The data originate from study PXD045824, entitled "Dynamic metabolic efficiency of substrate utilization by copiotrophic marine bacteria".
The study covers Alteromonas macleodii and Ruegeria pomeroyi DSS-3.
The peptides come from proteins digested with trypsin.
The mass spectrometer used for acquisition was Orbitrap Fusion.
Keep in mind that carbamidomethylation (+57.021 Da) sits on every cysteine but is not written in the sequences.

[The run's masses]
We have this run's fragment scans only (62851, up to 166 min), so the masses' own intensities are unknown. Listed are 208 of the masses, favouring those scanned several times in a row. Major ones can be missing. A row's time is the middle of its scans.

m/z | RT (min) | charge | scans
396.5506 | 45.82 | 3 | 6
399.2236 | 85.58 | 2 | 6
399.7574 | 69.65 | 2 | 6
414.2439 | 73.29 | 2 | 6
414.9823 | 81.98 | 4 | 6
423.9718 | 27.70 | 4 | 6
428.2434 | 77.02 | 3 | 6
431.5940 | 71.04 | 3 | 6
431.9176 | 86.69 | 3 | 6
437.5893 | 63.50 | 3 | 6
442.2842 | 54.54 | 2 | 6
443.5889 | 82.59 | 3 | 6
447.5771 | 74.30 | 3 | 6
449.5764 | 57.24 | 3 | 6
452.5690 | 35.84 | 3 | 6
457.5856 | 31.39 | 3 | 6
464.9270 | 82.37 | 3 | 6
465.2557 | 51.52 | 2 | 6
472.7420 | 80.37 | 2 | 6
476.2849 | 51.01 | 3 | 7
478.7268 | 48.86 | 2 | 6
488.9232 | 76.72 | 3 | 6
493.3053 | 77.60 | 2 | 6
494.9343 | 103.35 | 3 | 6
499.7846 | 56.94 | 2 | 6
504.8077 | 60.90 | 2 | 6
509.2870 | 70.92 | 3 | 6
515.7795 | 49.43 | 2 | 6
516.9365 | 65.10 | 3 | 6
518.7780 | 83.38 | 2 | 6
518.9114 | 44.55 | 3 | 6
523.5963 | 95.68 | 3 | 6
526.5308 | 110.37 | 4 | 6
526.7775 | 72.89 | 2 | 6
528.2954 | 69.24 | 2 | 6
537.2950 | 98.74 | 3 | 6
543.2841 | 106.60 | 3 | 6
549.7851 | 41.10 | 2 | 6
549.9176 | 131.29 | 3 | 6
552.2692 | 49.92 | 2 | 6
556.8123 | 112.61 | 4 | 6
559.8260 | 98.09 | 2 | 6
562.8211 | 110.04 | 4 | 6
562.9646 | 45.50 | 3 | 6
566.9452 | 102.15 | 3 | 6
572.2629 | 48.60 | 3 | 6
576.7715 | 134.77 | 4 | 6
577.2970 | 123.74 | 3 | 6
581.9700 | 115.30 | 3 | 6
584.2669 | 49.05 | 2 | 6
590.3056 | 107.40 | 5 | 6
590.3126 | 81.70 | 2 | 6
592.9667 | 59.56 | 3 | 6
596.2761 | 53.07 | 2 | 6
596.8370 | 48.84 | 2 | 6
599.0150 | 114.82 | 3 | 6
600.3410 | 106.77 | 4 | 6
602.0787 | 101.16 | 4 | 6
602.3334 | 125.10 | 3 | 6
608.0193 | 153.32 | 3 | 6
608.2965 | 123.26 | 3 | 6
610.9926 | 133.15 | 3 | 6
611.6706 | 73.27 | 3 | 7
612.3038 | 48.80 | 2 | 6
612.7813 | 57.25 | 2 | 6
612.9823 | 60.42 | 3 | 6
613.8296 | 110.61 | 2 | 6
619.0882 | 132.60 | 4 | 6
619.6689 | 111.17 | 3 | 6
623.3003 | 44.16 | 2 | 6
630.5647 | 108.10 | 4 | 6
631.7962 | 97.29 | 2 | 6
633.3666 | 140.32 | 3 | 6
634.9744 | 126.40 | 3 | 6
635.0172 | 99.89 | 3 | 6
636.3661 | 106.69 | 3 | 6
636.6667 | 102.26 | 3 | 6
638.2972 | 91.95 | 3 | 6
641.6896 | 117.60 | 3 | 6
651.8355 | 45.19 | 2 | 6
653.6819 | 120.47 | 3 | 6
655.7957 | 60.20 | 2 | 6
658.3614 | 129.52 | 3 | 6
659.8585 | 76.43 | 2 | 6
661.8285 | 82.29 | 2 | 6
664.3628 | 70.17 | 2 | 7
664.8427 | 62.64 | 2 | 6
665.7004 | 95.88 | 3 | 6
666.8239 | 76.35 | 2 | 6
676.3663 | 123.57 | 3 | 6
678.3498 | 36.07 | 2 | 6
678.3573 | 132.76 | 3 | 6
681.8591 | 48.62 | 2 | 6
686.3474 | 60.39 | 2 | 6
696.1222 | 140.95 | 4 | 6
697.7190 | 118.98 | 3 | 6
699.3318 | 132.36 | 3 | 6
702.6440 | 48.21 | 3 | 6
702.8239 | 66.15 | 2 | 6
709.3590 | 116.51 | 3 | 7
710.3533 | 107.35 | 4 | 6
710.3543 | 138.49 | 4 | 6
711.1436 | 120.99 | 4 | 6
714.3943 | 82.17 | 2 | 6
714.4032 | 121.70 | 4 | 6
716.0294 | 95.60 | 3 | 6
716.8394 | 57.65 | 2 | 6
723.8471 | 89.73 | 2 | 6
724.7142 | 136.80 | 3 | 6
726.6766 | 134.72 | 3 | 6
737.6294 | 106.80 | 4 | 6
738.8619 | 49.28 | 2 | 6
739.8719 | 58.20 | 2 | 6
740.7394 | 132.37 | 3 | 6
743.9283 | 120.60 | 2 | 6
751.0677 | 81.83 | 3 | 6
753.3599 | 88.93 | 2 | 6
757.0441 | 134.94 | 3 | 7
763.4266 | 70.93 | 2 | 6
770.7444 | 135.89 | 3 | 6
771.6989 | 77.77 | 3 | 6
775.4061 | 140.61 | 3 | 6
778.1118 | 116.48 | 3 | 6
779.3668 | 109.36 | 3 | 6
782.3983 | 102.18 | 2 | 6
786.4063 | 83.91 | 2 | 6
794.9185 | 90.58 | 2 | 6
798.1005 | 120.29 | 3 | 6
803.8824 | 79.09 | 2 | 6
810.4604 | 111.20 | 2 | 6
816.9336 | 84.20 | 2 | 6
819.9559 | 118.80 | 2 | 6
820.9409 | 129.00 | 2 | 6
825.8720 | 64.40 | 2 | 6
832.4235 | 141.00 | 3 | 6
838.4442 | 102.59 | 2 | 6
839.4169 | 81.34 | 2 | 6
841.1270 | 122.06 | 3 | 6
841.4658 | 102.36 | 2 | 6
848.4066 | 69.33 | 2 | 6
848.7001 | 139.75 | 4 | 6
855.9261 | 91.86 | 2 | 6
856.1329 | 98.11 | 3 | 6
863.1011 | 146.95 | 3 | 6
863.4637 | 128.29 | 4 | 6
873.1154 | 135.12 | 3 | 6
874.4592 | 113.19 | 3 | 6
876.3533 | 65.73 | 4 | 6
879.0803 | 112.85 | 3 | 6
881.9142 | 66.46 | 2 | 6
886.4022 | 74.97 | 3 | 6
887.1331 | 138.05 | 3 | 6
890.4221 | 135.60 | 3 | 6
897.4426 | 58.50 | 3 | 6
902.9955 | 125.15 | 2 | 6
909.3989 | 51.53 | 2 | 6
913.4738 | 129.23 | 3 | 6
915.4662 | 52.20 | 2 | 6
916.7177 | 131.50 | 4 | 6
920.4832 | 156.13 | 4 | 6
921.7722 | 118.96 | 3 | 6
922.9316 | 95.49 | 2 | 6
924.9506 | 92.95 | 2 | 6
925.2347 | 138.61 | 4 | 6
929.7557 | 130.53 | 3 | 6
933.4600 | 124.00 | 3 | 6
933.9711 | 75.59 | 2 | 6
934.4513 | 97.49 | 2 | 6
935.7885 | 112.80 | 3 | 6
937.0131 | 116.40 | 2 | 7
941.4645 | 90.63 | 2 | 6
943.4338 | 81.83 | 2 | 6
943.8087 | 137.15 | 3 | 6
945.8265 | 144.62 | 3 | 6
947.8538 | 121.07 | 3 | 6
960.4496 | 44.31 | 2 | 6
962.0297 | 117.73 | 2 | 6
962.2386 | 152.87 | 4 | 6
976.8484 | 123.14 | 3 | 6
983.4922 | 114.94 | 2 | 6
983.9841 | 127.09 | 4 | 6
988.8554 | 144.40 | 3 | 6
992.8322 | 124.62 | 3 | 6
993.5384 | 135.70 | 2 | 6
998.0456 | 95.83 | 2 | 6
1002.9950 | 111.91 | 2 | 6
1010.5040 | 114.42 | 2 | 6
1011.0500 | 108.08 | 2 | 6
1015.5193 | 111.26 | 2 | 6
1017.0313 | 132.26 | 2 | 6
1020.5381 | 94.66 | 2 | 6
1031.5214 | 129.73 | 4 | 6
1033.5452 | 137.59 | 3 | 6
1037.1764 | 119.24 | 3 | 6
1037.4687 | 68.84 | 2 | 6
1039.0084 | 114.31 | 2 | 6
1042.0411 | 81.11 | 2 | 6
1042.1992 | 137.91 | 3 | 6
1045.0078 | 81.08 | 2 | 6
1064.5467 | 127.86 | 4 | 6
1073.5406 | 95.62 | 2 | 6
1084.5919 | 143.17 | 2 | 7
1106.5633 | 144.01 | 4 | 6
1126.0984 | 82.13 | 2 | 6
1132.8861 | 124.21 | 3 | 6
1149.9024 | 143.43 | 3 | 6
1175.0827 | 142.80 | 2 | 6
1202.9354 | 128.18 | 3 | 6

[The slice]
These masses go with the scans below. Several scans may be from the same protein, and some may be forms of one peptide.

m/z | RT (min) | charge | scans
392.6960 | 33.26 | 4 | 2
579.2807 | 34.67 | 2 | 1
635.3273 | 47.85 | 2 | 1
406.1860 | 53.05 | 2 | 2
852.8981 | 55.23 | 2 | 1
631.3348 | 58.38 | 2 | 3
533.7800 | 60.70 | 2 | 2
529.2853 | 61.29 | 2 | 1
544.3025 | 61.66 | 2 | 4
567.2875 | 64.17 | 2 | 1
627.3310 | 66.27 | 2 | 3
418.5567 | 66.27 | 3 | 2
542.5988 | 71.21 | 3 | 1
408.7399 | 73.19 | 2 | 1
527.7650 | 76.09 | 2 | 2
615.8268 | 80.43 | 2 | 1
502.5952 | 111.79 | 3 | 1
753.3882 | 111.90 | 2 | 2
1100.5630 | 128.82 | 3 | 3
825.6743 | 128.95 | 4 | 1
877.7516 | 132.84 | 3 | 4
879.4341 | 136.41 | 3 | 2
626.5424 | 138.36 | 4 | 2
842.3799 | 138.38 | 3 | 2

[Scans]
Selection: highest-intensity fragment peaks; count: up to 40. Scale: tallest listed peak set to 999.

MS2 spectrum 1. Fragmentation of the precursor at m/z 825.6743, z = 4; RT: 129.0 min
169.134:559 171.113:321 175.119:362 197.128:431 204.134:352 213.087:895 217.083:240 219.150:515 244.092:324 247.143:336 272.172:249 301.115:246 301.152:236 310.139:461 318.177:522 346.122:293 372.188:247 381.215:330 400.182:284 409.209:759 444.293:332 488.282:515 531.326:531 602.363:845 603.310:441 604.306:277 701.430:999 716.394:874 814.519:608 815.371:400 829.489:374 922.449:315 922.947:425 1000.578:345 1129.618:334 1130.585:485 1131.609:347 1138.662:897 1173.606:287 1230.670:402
Hits: {"AVPDPVPAPGELREGVEGADGLTDQLLDGLNGK": "90%"}
Source protein: Catalase (SPO2184, Q5LRE6)
Matched peaks: 204.134 is y2, 318.177 is y3, 488.282 is y5, 603.310 is y6, 716.394 is y7, 1173.606 is y11, 171.113 is b2, 301.152 is y3-17, 244.092 is internal GAD, 301.115 is internal GADG, 310.139 is internal PDP, 400.182 is internal DGLN, 409.209 is internal VPDP
Likely co-fragmented peptide: FVEAGKLDGAAAITEDALVASGLVR (3+), giving 175.119 is y1, 247.143 is b2, 444.293 is y4, 531.326 is y5, 602.363 is y6, 701.430 is y7, 814.519 is y8, 1000.578 is y10, 1129.618 is y11, 1130.585 is b12, 1230.670 is y12

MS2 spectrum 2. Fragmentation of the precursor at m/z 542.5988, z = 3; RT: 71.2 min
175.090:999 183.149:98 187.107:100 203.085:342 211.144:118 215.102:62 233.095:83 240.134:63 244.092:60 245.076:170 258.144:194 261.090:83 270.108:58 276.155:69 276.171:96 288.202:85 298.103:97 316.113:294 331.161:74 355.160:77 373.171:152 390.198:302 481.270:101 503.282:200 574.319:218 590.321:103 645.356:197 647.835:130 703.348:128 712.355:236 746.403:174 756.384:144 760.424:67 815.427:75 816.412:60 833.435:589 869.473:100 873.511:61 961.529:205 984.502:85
Hits: {"AMEDAFKSTAALNEK": "99%"}
Source protein: Phasin, PhaP (phaP, Q5LTW7)
Matched peaks: 276.155 is y2, 390.198 is y3, 503.282 is y4, 574.319 is y5, 645.356 is y6, 746.403 is y7, 833.435 is y8, 961.529 is y9, 481.270 is y9^2, 590.321 is y11^2, 647.835 is y12^2, 712.355 is y13^2, 203.085 is b2, 258.144 is y2-18, 373.171 is y3-17, 815.427 is y8-18, 816.412 is y8-17, 703.348 is y13-18^2, 175.090 is a2, 233.095 is internal ME-28, 244.092 is internal NE, 245.076 is internal ED, 261.090 is internal ME, 276.171 is internal FK, 298.103 is internal EDA-18, 316.113 is internal EDA, 331.161 is internal STAA

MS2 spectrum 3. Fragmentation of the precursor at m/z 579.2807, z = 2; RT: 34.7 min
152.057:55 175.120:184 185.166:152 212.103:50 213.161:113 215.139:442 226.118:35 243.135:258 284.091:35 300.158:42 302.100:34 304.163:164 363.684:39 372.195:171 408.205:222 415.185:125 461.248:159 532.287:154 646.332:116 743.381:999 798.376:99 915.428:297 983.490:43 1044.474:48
Hits: {"LEGDPNAGGATR": "99%"}
Source protein: Uncharacterized protein (SPO3144, Q5LNQ9)
Matched peaks: 175.120 is y1, 461.248 is y5, 532.287 is y6, 646.332 is y7, 743.381 is y8, 372.195 is y8^2, 915.428 is y10, 1044.474 is y11, 243.135 is b2, 300.158 is b3, 415.185 is b4, 363.684 is y8-17^2, 215.139 is a2, 212.103 is internal PN, 284.091 is internal EGD-18, 302.100 is internal EGD

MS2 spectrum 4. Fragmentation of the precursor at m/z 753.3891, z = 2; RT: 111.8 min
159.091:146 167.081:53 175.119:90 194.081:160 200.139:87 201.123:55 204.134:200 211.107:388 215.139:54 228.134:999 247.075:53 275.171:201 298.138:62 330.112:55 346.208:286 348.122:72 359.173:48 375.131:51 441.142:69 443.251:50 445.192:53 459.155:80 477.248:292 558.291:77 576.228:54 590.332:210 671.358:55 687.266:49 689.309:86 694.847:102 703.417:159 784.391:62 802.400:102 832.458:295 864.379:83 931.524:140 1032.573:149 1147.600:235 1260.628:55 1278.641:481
Hits: {"VQMDTVELLMAAGK": "99%"}
Source protein: Phasin, PhaP (phaP, Q5LTW7)
Matched peaks: 204.134 is y2, 275.171 is y3, 346.208 is y4, 477.248 is y5, 590.332 is y6, 703.417 is y7, 832.458 is y8, 931.524 is y9, 1032.573 is y10, 1147.600 is y11, 1278.641 is y12, 228.134 is b2, 359.173 is b3, 1260.628 is y12-18, 694.847 is y13-18^2, 211.107 is b2-17, 200.139 is a2, 201.123 is internal TV, 247.075 is internal MD, 330.112 is internal MDT-18, 348.122 is internal MDT, 375.131 is internal QMD, 443.251 is internal TVEL, 445.192 is internal DTVE

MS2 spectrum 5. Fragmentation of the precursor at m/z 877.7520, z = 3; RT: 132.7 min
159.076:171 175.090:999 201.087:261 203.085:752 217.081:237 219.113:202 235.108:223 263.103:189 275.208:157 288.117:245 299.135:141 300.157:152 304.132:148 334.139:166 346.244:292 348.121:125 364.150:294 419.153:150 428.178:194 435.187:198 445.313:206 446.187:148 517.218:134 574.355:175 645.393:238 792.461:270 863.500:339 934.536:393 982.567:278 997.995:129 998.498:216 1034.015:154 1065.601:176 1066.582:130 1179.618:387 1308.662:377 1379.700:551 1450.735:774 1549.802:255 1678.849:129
Hits: {"AMTDFASASAEVAAENMAAFAEVAKK": "99%"}
Source protein: Phasin, PhaP (phaP, Q5LTW7)
Matched peaks: 275.208 is y2, 346.244 is y3, 445.313 is y4, 574.355 is y5, 645.393 is y6, 792.461 is y7, 863.500 is y8, 934.536 is y9, 1179.618 is y11, 1308.662 is y12, 1379.700 is y13, 1450.735 is y14, 1549.802 is y15, 1678.849 is y16, 997.995 is y20^2, 203.085 is b2, 304.132 is b3, 175.090 is a2, 159.076 is internal AS, 201.087 is internal AE, 217.081 is internal TD, 219.113 is internal FA, 235.108 is internal DF-28, 263.103 is internal DF, 288.117 is internal SAE, 300.157 is internal AEV, 334.139 is internal DFA, 348.121 is internal MTD, 364.150 is internal TDF, 435.187 is internal TDFA, 998.498 is y20^2 isotope

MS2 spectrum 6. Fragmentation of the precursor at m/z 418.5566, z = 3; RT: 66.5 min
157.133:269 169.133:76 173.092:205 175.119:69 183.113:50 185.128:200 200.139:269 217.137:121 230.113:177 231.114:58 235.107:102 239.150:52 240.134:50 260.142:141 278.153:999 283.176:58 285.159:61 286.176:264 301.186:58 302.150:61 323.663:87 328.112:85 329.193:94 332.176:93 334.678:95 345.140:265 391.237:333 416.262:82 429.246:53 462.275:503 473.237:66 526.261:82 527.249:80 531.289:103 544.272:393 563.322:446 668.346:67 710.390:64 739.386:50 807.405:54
Hits: {"AKTQDFTAIMK": "99%"}
Source protein: Phasin, PhaP (phaP, Q5LTW7)
Matched peaks: 278.153 is y2, 391.237 is y3, 462.275 is y4, 563.322 is y5, 710.390 is y6, 200.139 is b2, 301.186 is b3, 429.246 is b4, 544.272 is b5, 260.142 is y2-18, 807.405 is y7-18, 183.113 is b2-17, 283.176 is b3-18, 526.261 is b5-18, 527.249 is b5-17, 157.133 is internal AI-28, 173.092 is internal TA, 185.128 is internal AI, 230.113 is internal TQ, 286.176 is internal TAI, 345.140 is internal TQD, 473.237 is internal KTQD

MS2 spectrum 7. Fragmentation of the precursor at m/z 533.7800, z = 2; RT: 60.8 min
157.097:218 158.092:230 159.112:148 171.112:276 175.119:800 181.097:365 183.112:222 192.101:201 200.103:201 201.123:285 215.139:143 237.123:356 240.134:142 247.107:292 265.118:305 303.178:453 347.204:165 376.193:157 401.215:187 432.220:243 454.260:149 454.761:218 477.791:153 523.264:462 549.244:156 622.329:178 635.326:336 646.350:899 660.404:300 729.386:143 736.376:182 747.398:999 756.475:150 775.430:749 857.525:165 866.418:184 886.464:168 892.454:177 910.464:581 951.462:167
Hits: {"GVYTLTEAGR": "95%"}
Source protein: Uncharacterized protein (SPO3144, Q5LNQ9)
Matched peaks: 175.119 is y1, 303.178 is y3, 432.220 is y4, 646.350 is y6, 747.398 is y7, 910.464 is y8, 157.097 is b2, 158.092 is y1-17, 729.386 is y7-18
Likely co-fragmented peptide: LGSANVFSNR (2+), giving 171.112 is b2, 376.193 is y3, 523.264 is y4, 622.329 is y5, 736.376 is y6, 951.462 is y9

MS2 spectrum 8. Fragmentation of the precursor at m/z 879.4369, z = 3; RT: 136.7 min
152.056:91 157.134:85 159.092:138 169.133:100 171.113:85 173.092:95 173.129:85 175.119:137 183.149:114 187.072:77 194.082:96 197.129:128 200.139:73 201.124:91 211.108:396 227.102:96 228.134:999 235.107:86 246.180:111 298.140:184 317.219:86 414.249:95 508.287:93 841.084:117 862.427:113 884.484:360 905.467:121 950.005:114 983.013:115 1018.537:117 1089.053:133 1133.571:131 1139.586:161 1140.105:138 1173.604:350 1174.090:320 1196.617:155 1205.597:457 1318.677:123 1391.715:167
Hits: {"VQMDTVELLM(+15.99)AAGKDITEDATAAVK": "85%"}
Source protein: Phasin, PhaP (phaP, Q5LTW7)
Matched peaks: 246.180 is y2, 317.219 is y3, 905.467 is y9, 1018.537 is y10, 1133.571 is y11, 1318.677 is y13, 1139.586 is y22^2, 228.134 is b2, 211.108 is b2-17, 200.139 is a2

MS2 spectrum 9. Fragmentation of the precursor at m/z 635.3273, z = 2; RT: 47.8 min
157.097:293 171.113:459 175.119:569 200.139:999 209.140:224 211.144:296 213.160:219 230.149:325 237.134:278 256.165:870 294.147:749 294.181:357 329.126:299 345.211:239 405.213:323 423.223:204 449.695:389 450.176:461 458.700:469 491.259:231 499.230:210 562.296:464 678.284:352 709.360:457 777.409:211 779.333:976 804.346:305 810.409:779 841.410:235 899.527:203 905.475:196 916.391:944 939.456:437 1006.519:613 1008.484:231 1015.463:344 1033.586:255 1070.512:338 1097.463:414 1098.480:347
Hits: {"AKTQDFTAIM(+15.99)K": "90%"}
Source protein: Phasin, PhaP (phaP, Q5LTW7)
Matched peaks: 294.147 is y2, 841.410 is y7, 1070.512 is y9, 200.139 is b2, 230.149 is y2-64, 562.296 is y5-17, 709.360 is y6-17, 777.409 is y7-64, 905.475 is y8-64, 1006.519 is y9-64

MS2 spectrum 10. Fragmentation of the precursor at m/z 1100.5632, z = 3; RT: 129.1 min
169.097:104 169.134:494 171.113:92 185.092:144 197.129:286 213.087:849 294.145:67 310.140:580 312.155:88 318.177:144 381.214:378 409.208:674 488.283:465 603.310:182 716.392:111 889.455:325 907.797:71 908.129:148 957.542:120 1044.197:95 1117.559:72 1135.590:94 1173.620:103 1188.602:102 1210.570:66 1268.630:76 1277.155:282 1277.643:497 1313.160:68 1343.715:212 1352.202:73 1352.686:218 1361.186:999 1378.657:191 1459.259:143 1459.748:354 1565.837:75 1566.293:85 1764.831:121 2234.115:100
Same neutral mass as scan 1, in a different charge state and at about the same time. The peaks in common include scan 1's b2, y3, y5, y6, y7 and y11.
Hits: {"AVPDPVPAPGELREGVEGADGLTDQLLDGLNGK": "90%"}
Source protein: Catalase (SPO2184, Q5LRE6)
Matched peaks: 318.177 is y3, 488.283 is y5, 603.310 is y6, 716.392 is y7, 957.542 is y9, 1173.620 is y11, 1343.715 is y13, 1135.590 is y22^2, 1277.155 is y25^2, 1361.186 is y27^2, 1459.259 is y29^2, 171.113 is b2, 1268.630 is y25-17^2, 1352.202 is y27-18^2, 1352.686 is y27-17^2, 310.140 is internal PDP, 312.155 is internal VPD, 409.208 is internal VPDP

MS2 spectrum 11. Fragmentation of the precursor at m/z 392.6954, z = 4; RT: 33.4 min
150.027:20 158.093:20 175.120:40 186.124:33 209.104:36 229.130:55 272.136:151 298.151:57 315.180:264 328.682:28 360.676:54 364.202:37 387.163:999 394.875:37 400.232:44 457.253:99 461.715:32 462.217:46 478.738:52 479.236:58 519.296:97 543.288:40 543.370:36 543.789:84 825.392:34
Hits: {"RDDPKGGDAHGMAIK": "90%"}
Source protein: Catalase (SPO2184, Q5LRE6)
Matched peaks: 519.296 is y5, 328.682 is y6^2, 364.202 is y7^2, 478.738 is y10^2, 272.136 is b2, 387.163 is b3, 825.392 is y8-17, 298.151 is b5-17^2, 186.124 is internal KG, 209.104 is internal AH, 479.236 is y10^2 isotope

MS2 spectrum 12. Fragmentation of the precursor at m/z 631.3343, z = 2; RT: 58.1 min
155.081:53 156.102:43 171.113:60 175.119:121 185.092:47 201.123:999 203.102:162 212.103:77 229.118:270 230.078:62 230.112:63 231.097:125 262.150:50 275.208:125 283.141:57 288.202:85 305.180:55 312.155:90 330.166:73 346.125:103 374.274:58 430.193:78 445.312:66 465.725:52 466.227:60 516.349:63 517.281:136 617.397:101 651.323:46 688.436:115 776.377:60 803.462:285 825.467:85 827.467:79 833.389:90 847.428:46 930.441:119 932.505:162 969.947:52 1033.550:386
Hits: {"DITEDATAAVKK": "99%"}
Source protein: Phasin, PhaP (phaP, Q5LTW7)
Matched peaks: 275.208 is y2, 374.274 is y3, 445.312 is y4, 516.349 is y5, 617.397 is y6, 688.436 is y7, 803.462 is y8, 932.505 is y9, 1033.550 is y10, 517.281 is y10^2, 229.118 is b2, 330.166 is b3, 312.155 is b3-18, 201.123 is a2, 171.113 is internal AV, 203.102 is internal TE-28, 231.097 is internal TE, 346.125 is internal TED

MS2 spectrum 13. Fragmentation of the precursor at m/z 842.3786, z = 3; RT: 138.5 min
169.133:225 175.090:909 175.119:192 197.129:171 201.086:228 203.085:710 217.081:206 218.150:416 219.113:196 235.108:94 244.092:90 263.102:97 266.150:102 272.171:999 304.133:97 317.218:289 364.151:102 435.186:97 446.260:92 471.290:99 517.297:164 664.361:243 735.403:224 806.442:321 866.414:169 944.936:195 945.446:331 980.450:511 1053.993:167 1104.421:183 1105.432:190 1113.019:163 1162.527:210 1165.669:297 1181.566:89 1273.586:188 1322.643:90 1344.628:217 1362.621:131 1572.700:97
Compared with scan 5, the neutral mass is about 106.12 Da lighter. Shared peaks include that scan's b2 and b3. Shifted by that mass, divided by the ion's charge: scan 5's y13 to 1273.586 (y12 here), y14 to 1344.628 (y13 here), y20^2 to 944.936 (y19^2 here).
Hits: {"AMTDFASASAEVAAENMAAFAEVAK plus a sodium ion in place of a proton (+21.982 Da), site not determined": "90%"}
Source protein: Phasin, PhaP (phaP, Q5LTW7)
Matched peaks: 218.150 is y2, 317.218 is y3, 446.260 is y4, 517.297 is y5, 664.361 is y6, 735.403 is y7, 806.442 is y8, 1273.586 is y12, 1344.628 is y13, 944.936 is y19^2, 980.450 is y20^2, 1053.993 is y21^2, 203.085 is b2, 304.133 is b3, 175.090 is a2, 201.086 is internal AE, 217.081 is internal TD, 219.113 is internal FA, 235.108 is internal DF-28, 263.102 is internal DF, 364.151 is internal TDF, 435.186 is internal TDFA, 945.446 is y19^2 isotope

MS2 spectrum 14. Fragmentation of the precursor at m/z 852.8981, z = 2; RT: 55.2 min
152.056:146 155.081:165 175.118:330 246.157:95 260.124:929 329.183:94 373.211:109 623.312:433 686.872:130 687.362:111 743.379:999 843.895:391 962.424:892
Against scan 3, the neutral mass is about 547.23 Da heavier. Shared peaks include that scan's y1 and y8. Moved by the same mass: that scan's b4 to 962.424 (b8 here).
Hits: {"EFDRLEGDPNAGGATR": "60%"}
Source protein: Uncharacterized protein (SPO3144, Q5LNQ9), if the peptide is right
Matched peaks: 175.118 is y1, 743.379 is y8, 962.424 is b8, 843.895 is precursor-18^2

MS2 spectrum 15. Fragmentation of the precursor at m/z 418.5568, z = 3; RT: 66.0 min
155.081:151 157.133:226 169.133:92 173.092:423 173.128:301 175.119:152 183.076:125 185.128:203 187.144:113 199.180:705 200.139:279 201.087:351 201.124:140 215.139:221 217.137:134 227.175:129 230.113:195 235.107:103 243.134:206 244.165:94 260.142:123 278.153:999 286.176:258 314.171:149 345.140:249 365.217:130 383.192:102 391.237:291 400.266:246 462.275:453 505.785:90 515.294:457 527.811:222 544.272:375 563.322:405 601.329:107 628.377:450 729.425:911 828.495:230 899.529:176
Same precursor as scan 6. Shared peaks include that scan's b2, b5, y2, y3, y4 and y5.
Hits: {"AKTQDFTAIMK": "99%"}
Source protein: Phasin, PhaP (phaP, Q5LTW7)
Matched peaks: 278.153 is y2, 391.237 is y3, 462.275 is y4, 563.322 is y5, 200.139 is b2, 544.272 is b5, 260.142 is y2-18, 286.176 is internal TAI, 345.140 is internal TQD
Likely co-fragmented peptide: LIEAVTLDRPK (3+), giving 227.175 is b2, 244.165 is y2, 400.266 is y3, 515.294 is y4, 628.377 is y5, 729.425 is y6, 828.495 is y7, 899.529 is y8

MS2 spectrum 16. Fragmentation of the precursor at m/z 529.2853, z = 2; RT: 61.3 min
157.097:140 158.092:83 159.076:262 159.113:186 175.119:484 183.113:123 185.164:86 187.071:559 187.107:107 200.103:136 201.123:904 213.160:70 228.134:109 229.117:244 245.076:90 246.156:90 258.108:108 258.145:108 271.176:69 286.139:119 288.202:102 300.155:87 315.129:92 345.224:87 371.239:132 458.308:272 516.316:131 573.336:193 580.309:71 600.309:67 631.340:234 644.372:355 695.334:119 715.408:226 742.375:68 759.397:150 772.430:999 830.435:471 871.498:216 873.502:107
Hits: {"GEVGAADLVAR": "99%"}
Source protein: Uncharacterized protein (SPO3144, Q5LNQ9)
Matched peaks: 175.119 is y1, 246.156 is y2, 345.224 is y3, 458.308 is y4, 573.336 is y5, 644.372 is y6, 715.408 is y7, 772.430 is y8, 871.498 is y9, 187.071 is b2, 286.139 is b3, 158.092 is y1-17, 695.334 is b8-18, 159.076 is a2, 258.145 is a3, 157.097 is internal VG, 185.164 is internal LV-28, 200.103 is internal GAA, 201.123 is internal EV-28, 213.160 is internal LV, 228.134 is internal VGA, 229.117 is internal EV, 258.108 is internal AAD, 300.155 is internal ADL, 315.129 is internal GAAD

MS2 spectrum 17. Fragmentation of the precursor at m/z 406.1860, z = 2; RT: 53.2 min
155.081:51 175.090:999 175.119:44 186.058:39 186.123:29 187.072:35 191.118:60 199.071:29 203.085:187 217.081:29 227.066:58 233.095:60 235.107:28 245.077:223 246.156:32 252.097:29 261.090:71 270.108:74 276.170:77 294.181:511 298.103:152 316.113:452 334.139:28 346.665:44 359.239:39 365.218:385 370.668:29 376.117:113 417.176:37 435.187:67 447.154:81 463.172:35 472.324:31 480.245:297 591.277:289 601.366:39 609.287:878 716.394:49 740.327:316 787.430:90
Hits: {"AMEDAFK": "99%"}
Source protein: Phasin, PhaP (phaP, Q5LTW7)
Matched peaks: 294.181 is y2, 365.218 is y3, 480.245 is y4, 609.287 is y5, 740.327 is y6, 370.668 is y6^2, 203.085 is b2, 447.154 is b4, 276.170 is y2-18, 591.277 is y5-18, 175.090 is a2, 187.072 is internal DA, 217.081 is internal ED-28, 227.066 is internal ED-18, 233.095 is internal ME-28, 245.077 is internal ED, 261.090 is internal ME, 298.103 is internal EDA-18, 316.113 is internal EDA, 334.139 is internal DAF, 376.117 is internal MED

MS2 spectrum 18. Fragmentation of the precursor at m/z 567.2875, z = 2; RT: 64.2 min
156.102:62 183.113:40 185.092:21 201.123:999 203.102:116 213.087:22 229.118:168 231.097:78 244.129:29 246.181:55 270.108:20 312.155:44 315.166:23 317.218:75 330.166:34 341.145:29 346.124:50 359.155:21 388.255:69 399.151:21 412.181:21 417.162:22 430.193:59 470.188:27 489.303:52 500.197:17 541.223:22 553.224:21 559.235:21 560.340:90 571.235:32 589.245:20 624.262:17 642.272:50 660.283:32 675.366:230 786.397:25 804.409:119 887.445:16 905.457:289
Relative to scan 12, the neutral mass is about 128.09 Da lighter. Recurring here: scan 12's b2 and b3. Shifted by that mass: that scan's y3 to 246.181 (y2 here), y4 to 317.218 (y3 here), y5 to 388.255 (y4 here), y6 to 489.303 (y5 here), y7 to 560.340 (y6 here).
Hits: {"DITEDATAAVK": "99%"}
Source protein: Phasin, PhaP (phaP, Q5LTW7)
Matched peaks: 246.181 is y2, 317.218 is y3, 388.255 is y4, 489.303 is y5, 560.340 is y6, 675.366 is y7, 804.409 is y8, 905.457 is y9, 229.118 is b2, 330.166 is b3, 786.397 is y8-18, 887.445 is y9-18, 312.155 is b3-18, 201.123 is a2, 203.102 is internal TE-28, 213.087 is internal TE-18, 231.097 is internal TE, 244.129 is internal ATA, 315.166 is internal ATAA, 346.124 is internal TED, 359.155 is internal DATA, 417.162 is internal TEDA

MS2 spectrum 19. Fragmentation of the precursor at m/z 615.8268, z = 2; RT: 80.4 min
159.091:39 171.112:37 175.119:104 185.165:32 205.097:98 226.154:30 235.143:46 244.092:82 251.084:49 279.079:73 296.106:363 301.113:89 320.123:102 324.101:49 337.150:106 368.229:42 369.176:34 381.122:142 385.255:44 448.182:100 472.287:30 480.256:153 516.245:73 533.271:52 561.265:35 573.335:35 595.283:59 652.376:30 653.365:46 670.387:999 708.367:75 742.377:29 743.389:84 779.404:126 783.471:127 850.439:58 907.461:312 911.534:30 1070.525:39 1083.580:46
Hits: {"FGDQLPTSPLR": "99%"}
Source protein: Catalase (SPO2184, Q5LRE6)
Matched peaks: 175.119 is y1, 385.255 is y3, 472.287 is y4, 573.335 is y5, 670.387 is y6, 783.471 is y7, 911.534 is y8, 1083.580 is y10, 205.097 is b2, 320.123 is b3, 448.182 is b4, 561.265 is b5, 368.229 is y3-17, 652.376 is y6-18, 653.365 is y6-17, 533.271 is a5, 244.092 is internal DQ, 301.113 is internal GDQ

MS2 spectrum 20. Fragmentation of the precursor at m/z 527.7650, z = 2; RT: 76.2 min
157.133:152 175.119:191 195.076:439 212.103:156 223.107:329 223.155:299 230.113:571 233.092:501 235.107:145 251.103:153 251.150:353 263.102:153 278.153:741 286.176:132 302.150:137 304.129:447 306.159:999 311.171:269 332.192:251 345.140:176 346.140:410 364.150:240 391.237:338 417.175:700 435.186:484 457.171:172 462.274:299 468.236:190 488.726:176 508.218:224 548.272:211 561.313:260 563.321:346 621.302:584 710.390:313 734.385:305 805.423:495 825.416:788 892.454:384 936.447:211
Against scan 6, the neutral mass is about 199.13 Da lighter. Shared peaks include that scan's y2, y3, y4, y5 and y6. Shifted by that mass: that scan's b4 to 230.113 (b2 here), b5 to 345.140 (b3 here).
Hits: {"TQDFTAIMK": "99%"}
Source protein: Phasin, PhaP (phaP, Q5LTW7)
Matched peaks: 278.153 is y2, 391.237 is y3, 462.274 is y4, 563.321 is y5, 710.390 is y6, 825.416 is y7, 230.113 is b2, 345.140 is b3, 936.447 is y8-17, 468.236 is y8-18^2, 212.103 is b2-18, 286.176 is internal TAI, 346.140 is internal DFT-18, 364.150 is internal DFT, 435.186 is internal DFTA

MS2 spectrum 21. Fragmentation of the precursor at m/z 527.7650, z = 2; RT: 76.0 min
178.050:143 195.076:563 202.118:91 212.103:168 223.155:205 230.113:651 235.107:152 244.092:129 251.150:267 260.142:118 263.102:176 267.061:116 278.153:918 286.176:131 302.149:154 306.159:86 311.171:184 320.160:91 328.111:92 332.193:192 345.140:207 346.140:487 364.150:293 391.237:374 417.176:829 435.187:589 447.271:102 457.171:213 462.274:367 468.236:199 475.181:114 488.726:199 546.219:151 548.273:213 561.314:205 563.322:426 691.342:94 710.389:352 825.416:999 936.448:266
Same precursor as scan 20 and at about the same time. Recurring here: scan 20's b2, b3, y2, y3, y4, y5, y6 and y7.
Hits: {"TQDFTAIMK": "99%"}
Source protein: Phasin, PhaP (phaP, Q5LTW7)
Matched peaks: 278.153 is y2, 391.237 is y3, 462.274 is y4, 563.322 is y5, 710.389 is y6, 825.416 is y7, 230.113 is b2, 345.140 is b3, 260.142 is y2-18, 936.448 is y8-17, 468.236 is y8-18^2, 212.103 is b2-18, 328.111 is b3-17, 475.181 is b4-17, 202.118 is a2, 235.107 is internal DF-28, 244.092 is internal QD, 263.102 is internal DF, 286.176 is internal TAI, 302.149 is internal FTA-18, 320.160 is internal FTA, 346.140 is internal DFT-18, 364.150 is internal DFT, 435.187 is internal DFTA
Likely co-fragmented peptide: HIPVNVTEDMIGQK (3+), giving 251.150 is b2, 332.193 is y3, 447.271 is b4, 561.314 is b5, 691.342 is y6

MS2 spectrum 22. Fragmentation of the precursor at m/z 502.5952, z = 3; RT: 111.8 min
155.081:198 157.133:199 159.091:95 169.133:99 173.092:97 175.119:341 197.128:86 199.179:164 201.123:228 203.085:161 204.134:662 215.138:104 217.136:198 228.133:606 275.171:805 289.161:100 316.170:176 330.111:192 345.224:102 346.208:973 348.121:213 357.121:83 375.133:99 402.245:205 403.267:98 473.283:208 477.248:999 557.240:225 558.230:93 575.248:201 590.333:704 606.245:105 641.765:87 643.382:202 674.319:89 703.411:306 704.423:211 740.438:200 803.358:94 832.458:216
The same neutral mass as scan 4, at another charge and at about the same time. The peaks in common include that scan's b2, y2, y3, y4, y5, y6, y7 and y8.
Hits: {"VQMDTVELLMAAGK": "99%"}
Source protein: Phasin, PhaP (phaP, Q5LTW7)
Matched peaks: 204.134 is y2, 275.171 is y3, 346.208 is y4, 477.248 is y5, 590.333 is y6, 703.411 is y7, 832.458 is y8, 228.133 is b2, 575.248 is b5, 674.319 is b6, 803.358 is b7, 557.240 is b5-18, 201.123 is internal TV, 203.085 is internal MA, 316.170 is internal LMA, 330.111 is internal MDT-18, 348.121 is internal MDT, 375.133 is internal QMD

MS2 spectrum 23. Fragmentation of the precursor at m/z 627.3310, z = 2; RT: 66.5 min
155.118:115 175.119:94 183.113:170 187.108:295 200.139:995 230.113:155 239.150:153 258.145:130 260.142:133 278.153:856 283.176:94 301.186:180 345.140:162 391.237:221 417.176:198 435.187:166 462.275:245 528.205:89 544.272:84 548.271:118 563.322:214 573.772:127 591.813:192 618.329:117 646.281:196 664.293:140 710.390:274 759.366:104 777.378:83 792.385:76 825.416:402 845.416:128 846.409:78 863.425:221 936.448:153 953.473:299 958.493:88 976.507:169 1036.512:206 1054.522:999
Same neutral mass as scan 6, in a different charge state and at about the same time. Shared peaks include that scan's b2, b3, b5, y2, y3, y4, y5 and y6.
Hits: {"AKTQDFTAIMK": "99%"}
Source protein: Phasin, PhaP (phaP, Q5LTW7)
Matched peaks: 278.153 is y2, 391.237 is y3, 462.275 is y4, 563.322 is y5, 710.390 is y6, 825.416 is y7, 953.473 is y8, 1054.522 is y9, 591.813 is y10^2, 200.139 is b2, 301.186 is b3, 544.272 is b5, 792.385 is b7, 863.425 is b8, 976.507 is b9, 260.142 is y2-18, 936.448 is y8-17, 1036.512 is y9-18, 183.113 is b2-17, 283.176 is b3-18, 845.416 is b8-18, 958.493 is b9-18, 618.329 is precursor-18^2, 230.113 is internal TQ, 345.140 is internal TQD, 435.187 is internal DFTA

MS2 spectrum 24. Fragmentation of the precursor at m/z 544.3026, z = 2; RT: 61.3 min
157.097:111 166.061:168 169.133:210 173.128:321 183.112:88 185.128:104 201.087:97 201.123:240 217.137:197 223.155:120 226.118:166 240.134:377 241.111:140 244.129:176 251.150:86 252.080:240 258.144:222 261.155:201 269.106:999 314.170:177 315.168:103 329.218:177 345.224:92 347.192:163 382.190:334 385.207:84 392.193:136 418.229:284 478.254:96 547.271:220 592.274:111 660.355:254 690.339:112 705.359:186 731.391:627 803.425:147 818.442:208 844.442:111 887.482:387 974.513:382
Hits: {"LSGVALEAAEK": "99%"}
Source protein: Phasin, PhaP (phaP, Q5LTW7)
Matched peaks: 347.192 is y3, 418.229 is y4, 547.271 is y5, 660.355 is y6, 731.391 is y7, 887.482 is y9, 974.513 is y10, 201.123 is b2, 258.144 is b3, 183.112 is b2-18, 240.134 is b3-18, 173.128 is a2, 157.097 is internal GV, 185.128 is internal AL, 201.087 is internal EA, 226.118 is internal SGV-18, 244.129 is internal SGV, 314.170 is internal ALE, 315.168 is internal SGVA, 385.207 is internal ALEA
Likely co-fragmented peptide: MHILAEMNK (2+), giving 261.155 is y2, 269.106 is b2, 382.190 is b3, 392.193 is y3, 592.274 is y5, 705.359 is y6, 818.442 is y7

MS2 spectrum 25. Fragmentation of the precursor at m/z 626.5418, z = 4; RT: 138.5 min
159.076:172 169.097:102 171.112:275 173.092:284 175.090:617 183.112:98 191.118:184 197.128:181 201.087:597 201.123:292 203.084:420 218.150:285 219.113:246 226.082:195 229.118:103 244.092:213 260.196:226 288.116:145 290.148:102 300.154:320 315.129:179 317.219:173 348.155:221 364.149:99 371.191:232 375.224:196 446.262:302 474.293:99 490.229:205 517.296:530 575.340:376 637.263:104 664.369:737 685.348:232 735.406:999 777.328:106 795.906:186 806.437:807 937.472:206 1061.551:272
Compared with scan 13, this peptide measures about 21.98 Da lighter. Shared peaks include that scan's b2, y2, y3, y4, y5, y6, y7 and y8.
Hits: {"AMTDFASASAEVAAENMAAFAEVAK": "90%"}
Source protein: Phasin, PhaP (phaP, Q5LTW7)
Matched peaks: 218.150 is y2, 317.219 is y3, 446.262 is y4, 517.296 is y5, 664.369 is y6, 735.406 is y7, 806.437 is y8, 937.472 is y9, 203.084 is b2, 637.263 is b6, 201.123 is y2-17, 777.328 is b8-18, 175.090 is a2, 159.076 is internal AS, 173.092 is internal AE-28, 191.118 is internal FA-28, 201.087 is internal AE, 219.113 is internal FA, 226.082 is internal EN-18, 229.118 is internal EV, 244.092 is internal EN, 288.116 is internal SAE, 290.148 is internal AAF, 300.154 is internal AEV, 315.129 is internal AEN, 348.155 is internal FAE, 364.149 is internal TDF, 371.191 is internal AEVA
Likely co-fragmented peptide: VADNITAMSDGNLTVDLK (3+), giving 171.112 is b2, 260.196 is y2, 375.224 is y3, 474.293 is y4, 575.340 is y5, 685.348 is b7, 1061.551 is y10

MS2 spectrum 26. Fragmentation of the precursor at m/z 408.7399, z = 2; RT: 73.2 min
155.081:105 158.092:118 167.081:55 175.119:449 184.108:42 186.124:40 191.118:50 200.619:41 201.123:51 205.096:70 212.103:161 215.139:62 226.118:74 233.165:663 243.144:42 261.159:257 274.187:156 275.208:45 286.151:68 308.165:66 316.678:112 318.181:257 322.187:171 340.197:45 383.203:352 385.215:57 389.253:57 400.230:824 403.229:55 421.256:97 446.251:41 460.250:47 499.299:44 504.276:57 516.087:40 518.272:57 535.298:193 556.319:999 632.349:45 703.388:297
Hits: {"LFGVPGAR": "99%"}
Source protein: Catalase (SPO2184, Q5LRE6)
Matched peaks: 175.119 is y1, 400.230 is y4, 200.619 is y4^2, 499.299 is y5, 556.319 is y6, 703.388 is y7, 261.159 is b2, 318.181 is b3, 158.092 is y1-17, 286.151 is y3-17, 383.203 is y4-17, 233.165 is a2, 155.081 is internal PG, 205.096 is internal FG, 226.118 is internal PGA

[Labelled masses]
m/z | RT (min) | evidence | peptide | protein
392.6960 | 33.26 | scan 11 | RDDPKGGDAHGMAIK | Catalase (Q5LRE6)
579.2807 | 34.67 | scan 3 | LEGDPNAGGATR | Uncharacterized protein (Q5LNQ9)
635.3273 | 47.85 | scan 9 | AKTQDFTAIM(+15.99)K | phaP
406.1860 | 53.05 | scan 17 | AMEDAFK | phaP
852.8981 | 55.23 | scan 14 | EFDRLEGDPNAGGATR (uncertain) | Uncharacterized protein (Q5LNQ9), if the peptide is right
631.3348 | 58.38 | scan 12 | DITEDATAAVKK | phaP
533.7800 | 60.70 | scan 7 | GVYTLTEAGR | Uncharacterized protein (Q5LNQ9)
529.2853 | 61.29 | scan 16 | GEVGAADLVAR | Uncharacterized protein (Q5LNQ9)
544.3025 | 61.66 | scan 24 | LSGVALEAAEK | phaP
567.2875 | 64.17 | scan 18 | DITEDATAAVK | phaP
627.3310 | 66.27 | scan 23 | AKTQDFTAIMK | phaP
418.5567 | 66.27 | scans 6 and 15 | AKTQDFTAIMK | phaP
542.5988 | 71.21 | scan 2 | AMEDAFKSTAALNEK | phaP
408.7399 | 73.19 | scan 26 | LFGVPGAR | Catalase (Q5LRE6)
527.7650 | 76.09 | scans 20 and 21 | TQDFTAIMK | phaP
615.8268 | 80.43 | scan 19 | FGDQLPTSPLR | Catalase (Q5LRE6)
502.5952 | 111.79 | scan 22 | VQMDTVELLMAAGK | phaP
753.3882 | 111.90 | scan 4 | VQMDTVELLMAAGK | phaP
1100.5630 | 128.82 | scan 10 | AVPDPVPAPGELREGVEGADGLTDQLLDGLNGK | Catalase (Q5LRE6)
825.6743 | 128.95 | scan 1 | AVPDPVPAPGELREGVEGADGLTDQLLDGLNGK | Catalase (Q5LRE6)
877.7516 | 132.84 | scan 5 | AMTDFASASAEVAAENMAAFAEVAKK | phaP
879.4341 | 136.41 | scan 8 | VQMDTVELLM(+15.99)AAGKDITEDATAAVK | phaP
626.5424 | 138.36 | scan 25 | AMTDFASASAEVAAENMAAFAEVAK | phaP
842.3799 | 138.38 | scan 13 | AMTDFASASAEVAAENMAAFAEVAK + a sodium ion in place of a proton (+21.982 Da) (site open) | phaP

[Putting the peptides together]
- Scans 1, 10, 11, 19 and 26: 4 peptides of Catalase (SPO2184, Q5LRE6). These scans cover residues 90-112, 189-199 and 219-251 of its 350 residues.
- Scans 2, 4, 5, 6, 8, 9, 12, 13, 15, 17, 18, 20, 21, 22, 23, 24 and 25: 11 peptides of Phasin, PhaP (phaP, Q5LTW7). These scans cover residues 2-12, 24-49 and 81-132 of its 148 residues.
- Scans 3, 7 and 16: 3 peptides of Uncharacterized protein (SPO3144, Q5LNQ9). These scans cover residues 24-34, 134-145 and 201-210 of its 235 residues. Scan 14 may belong here too.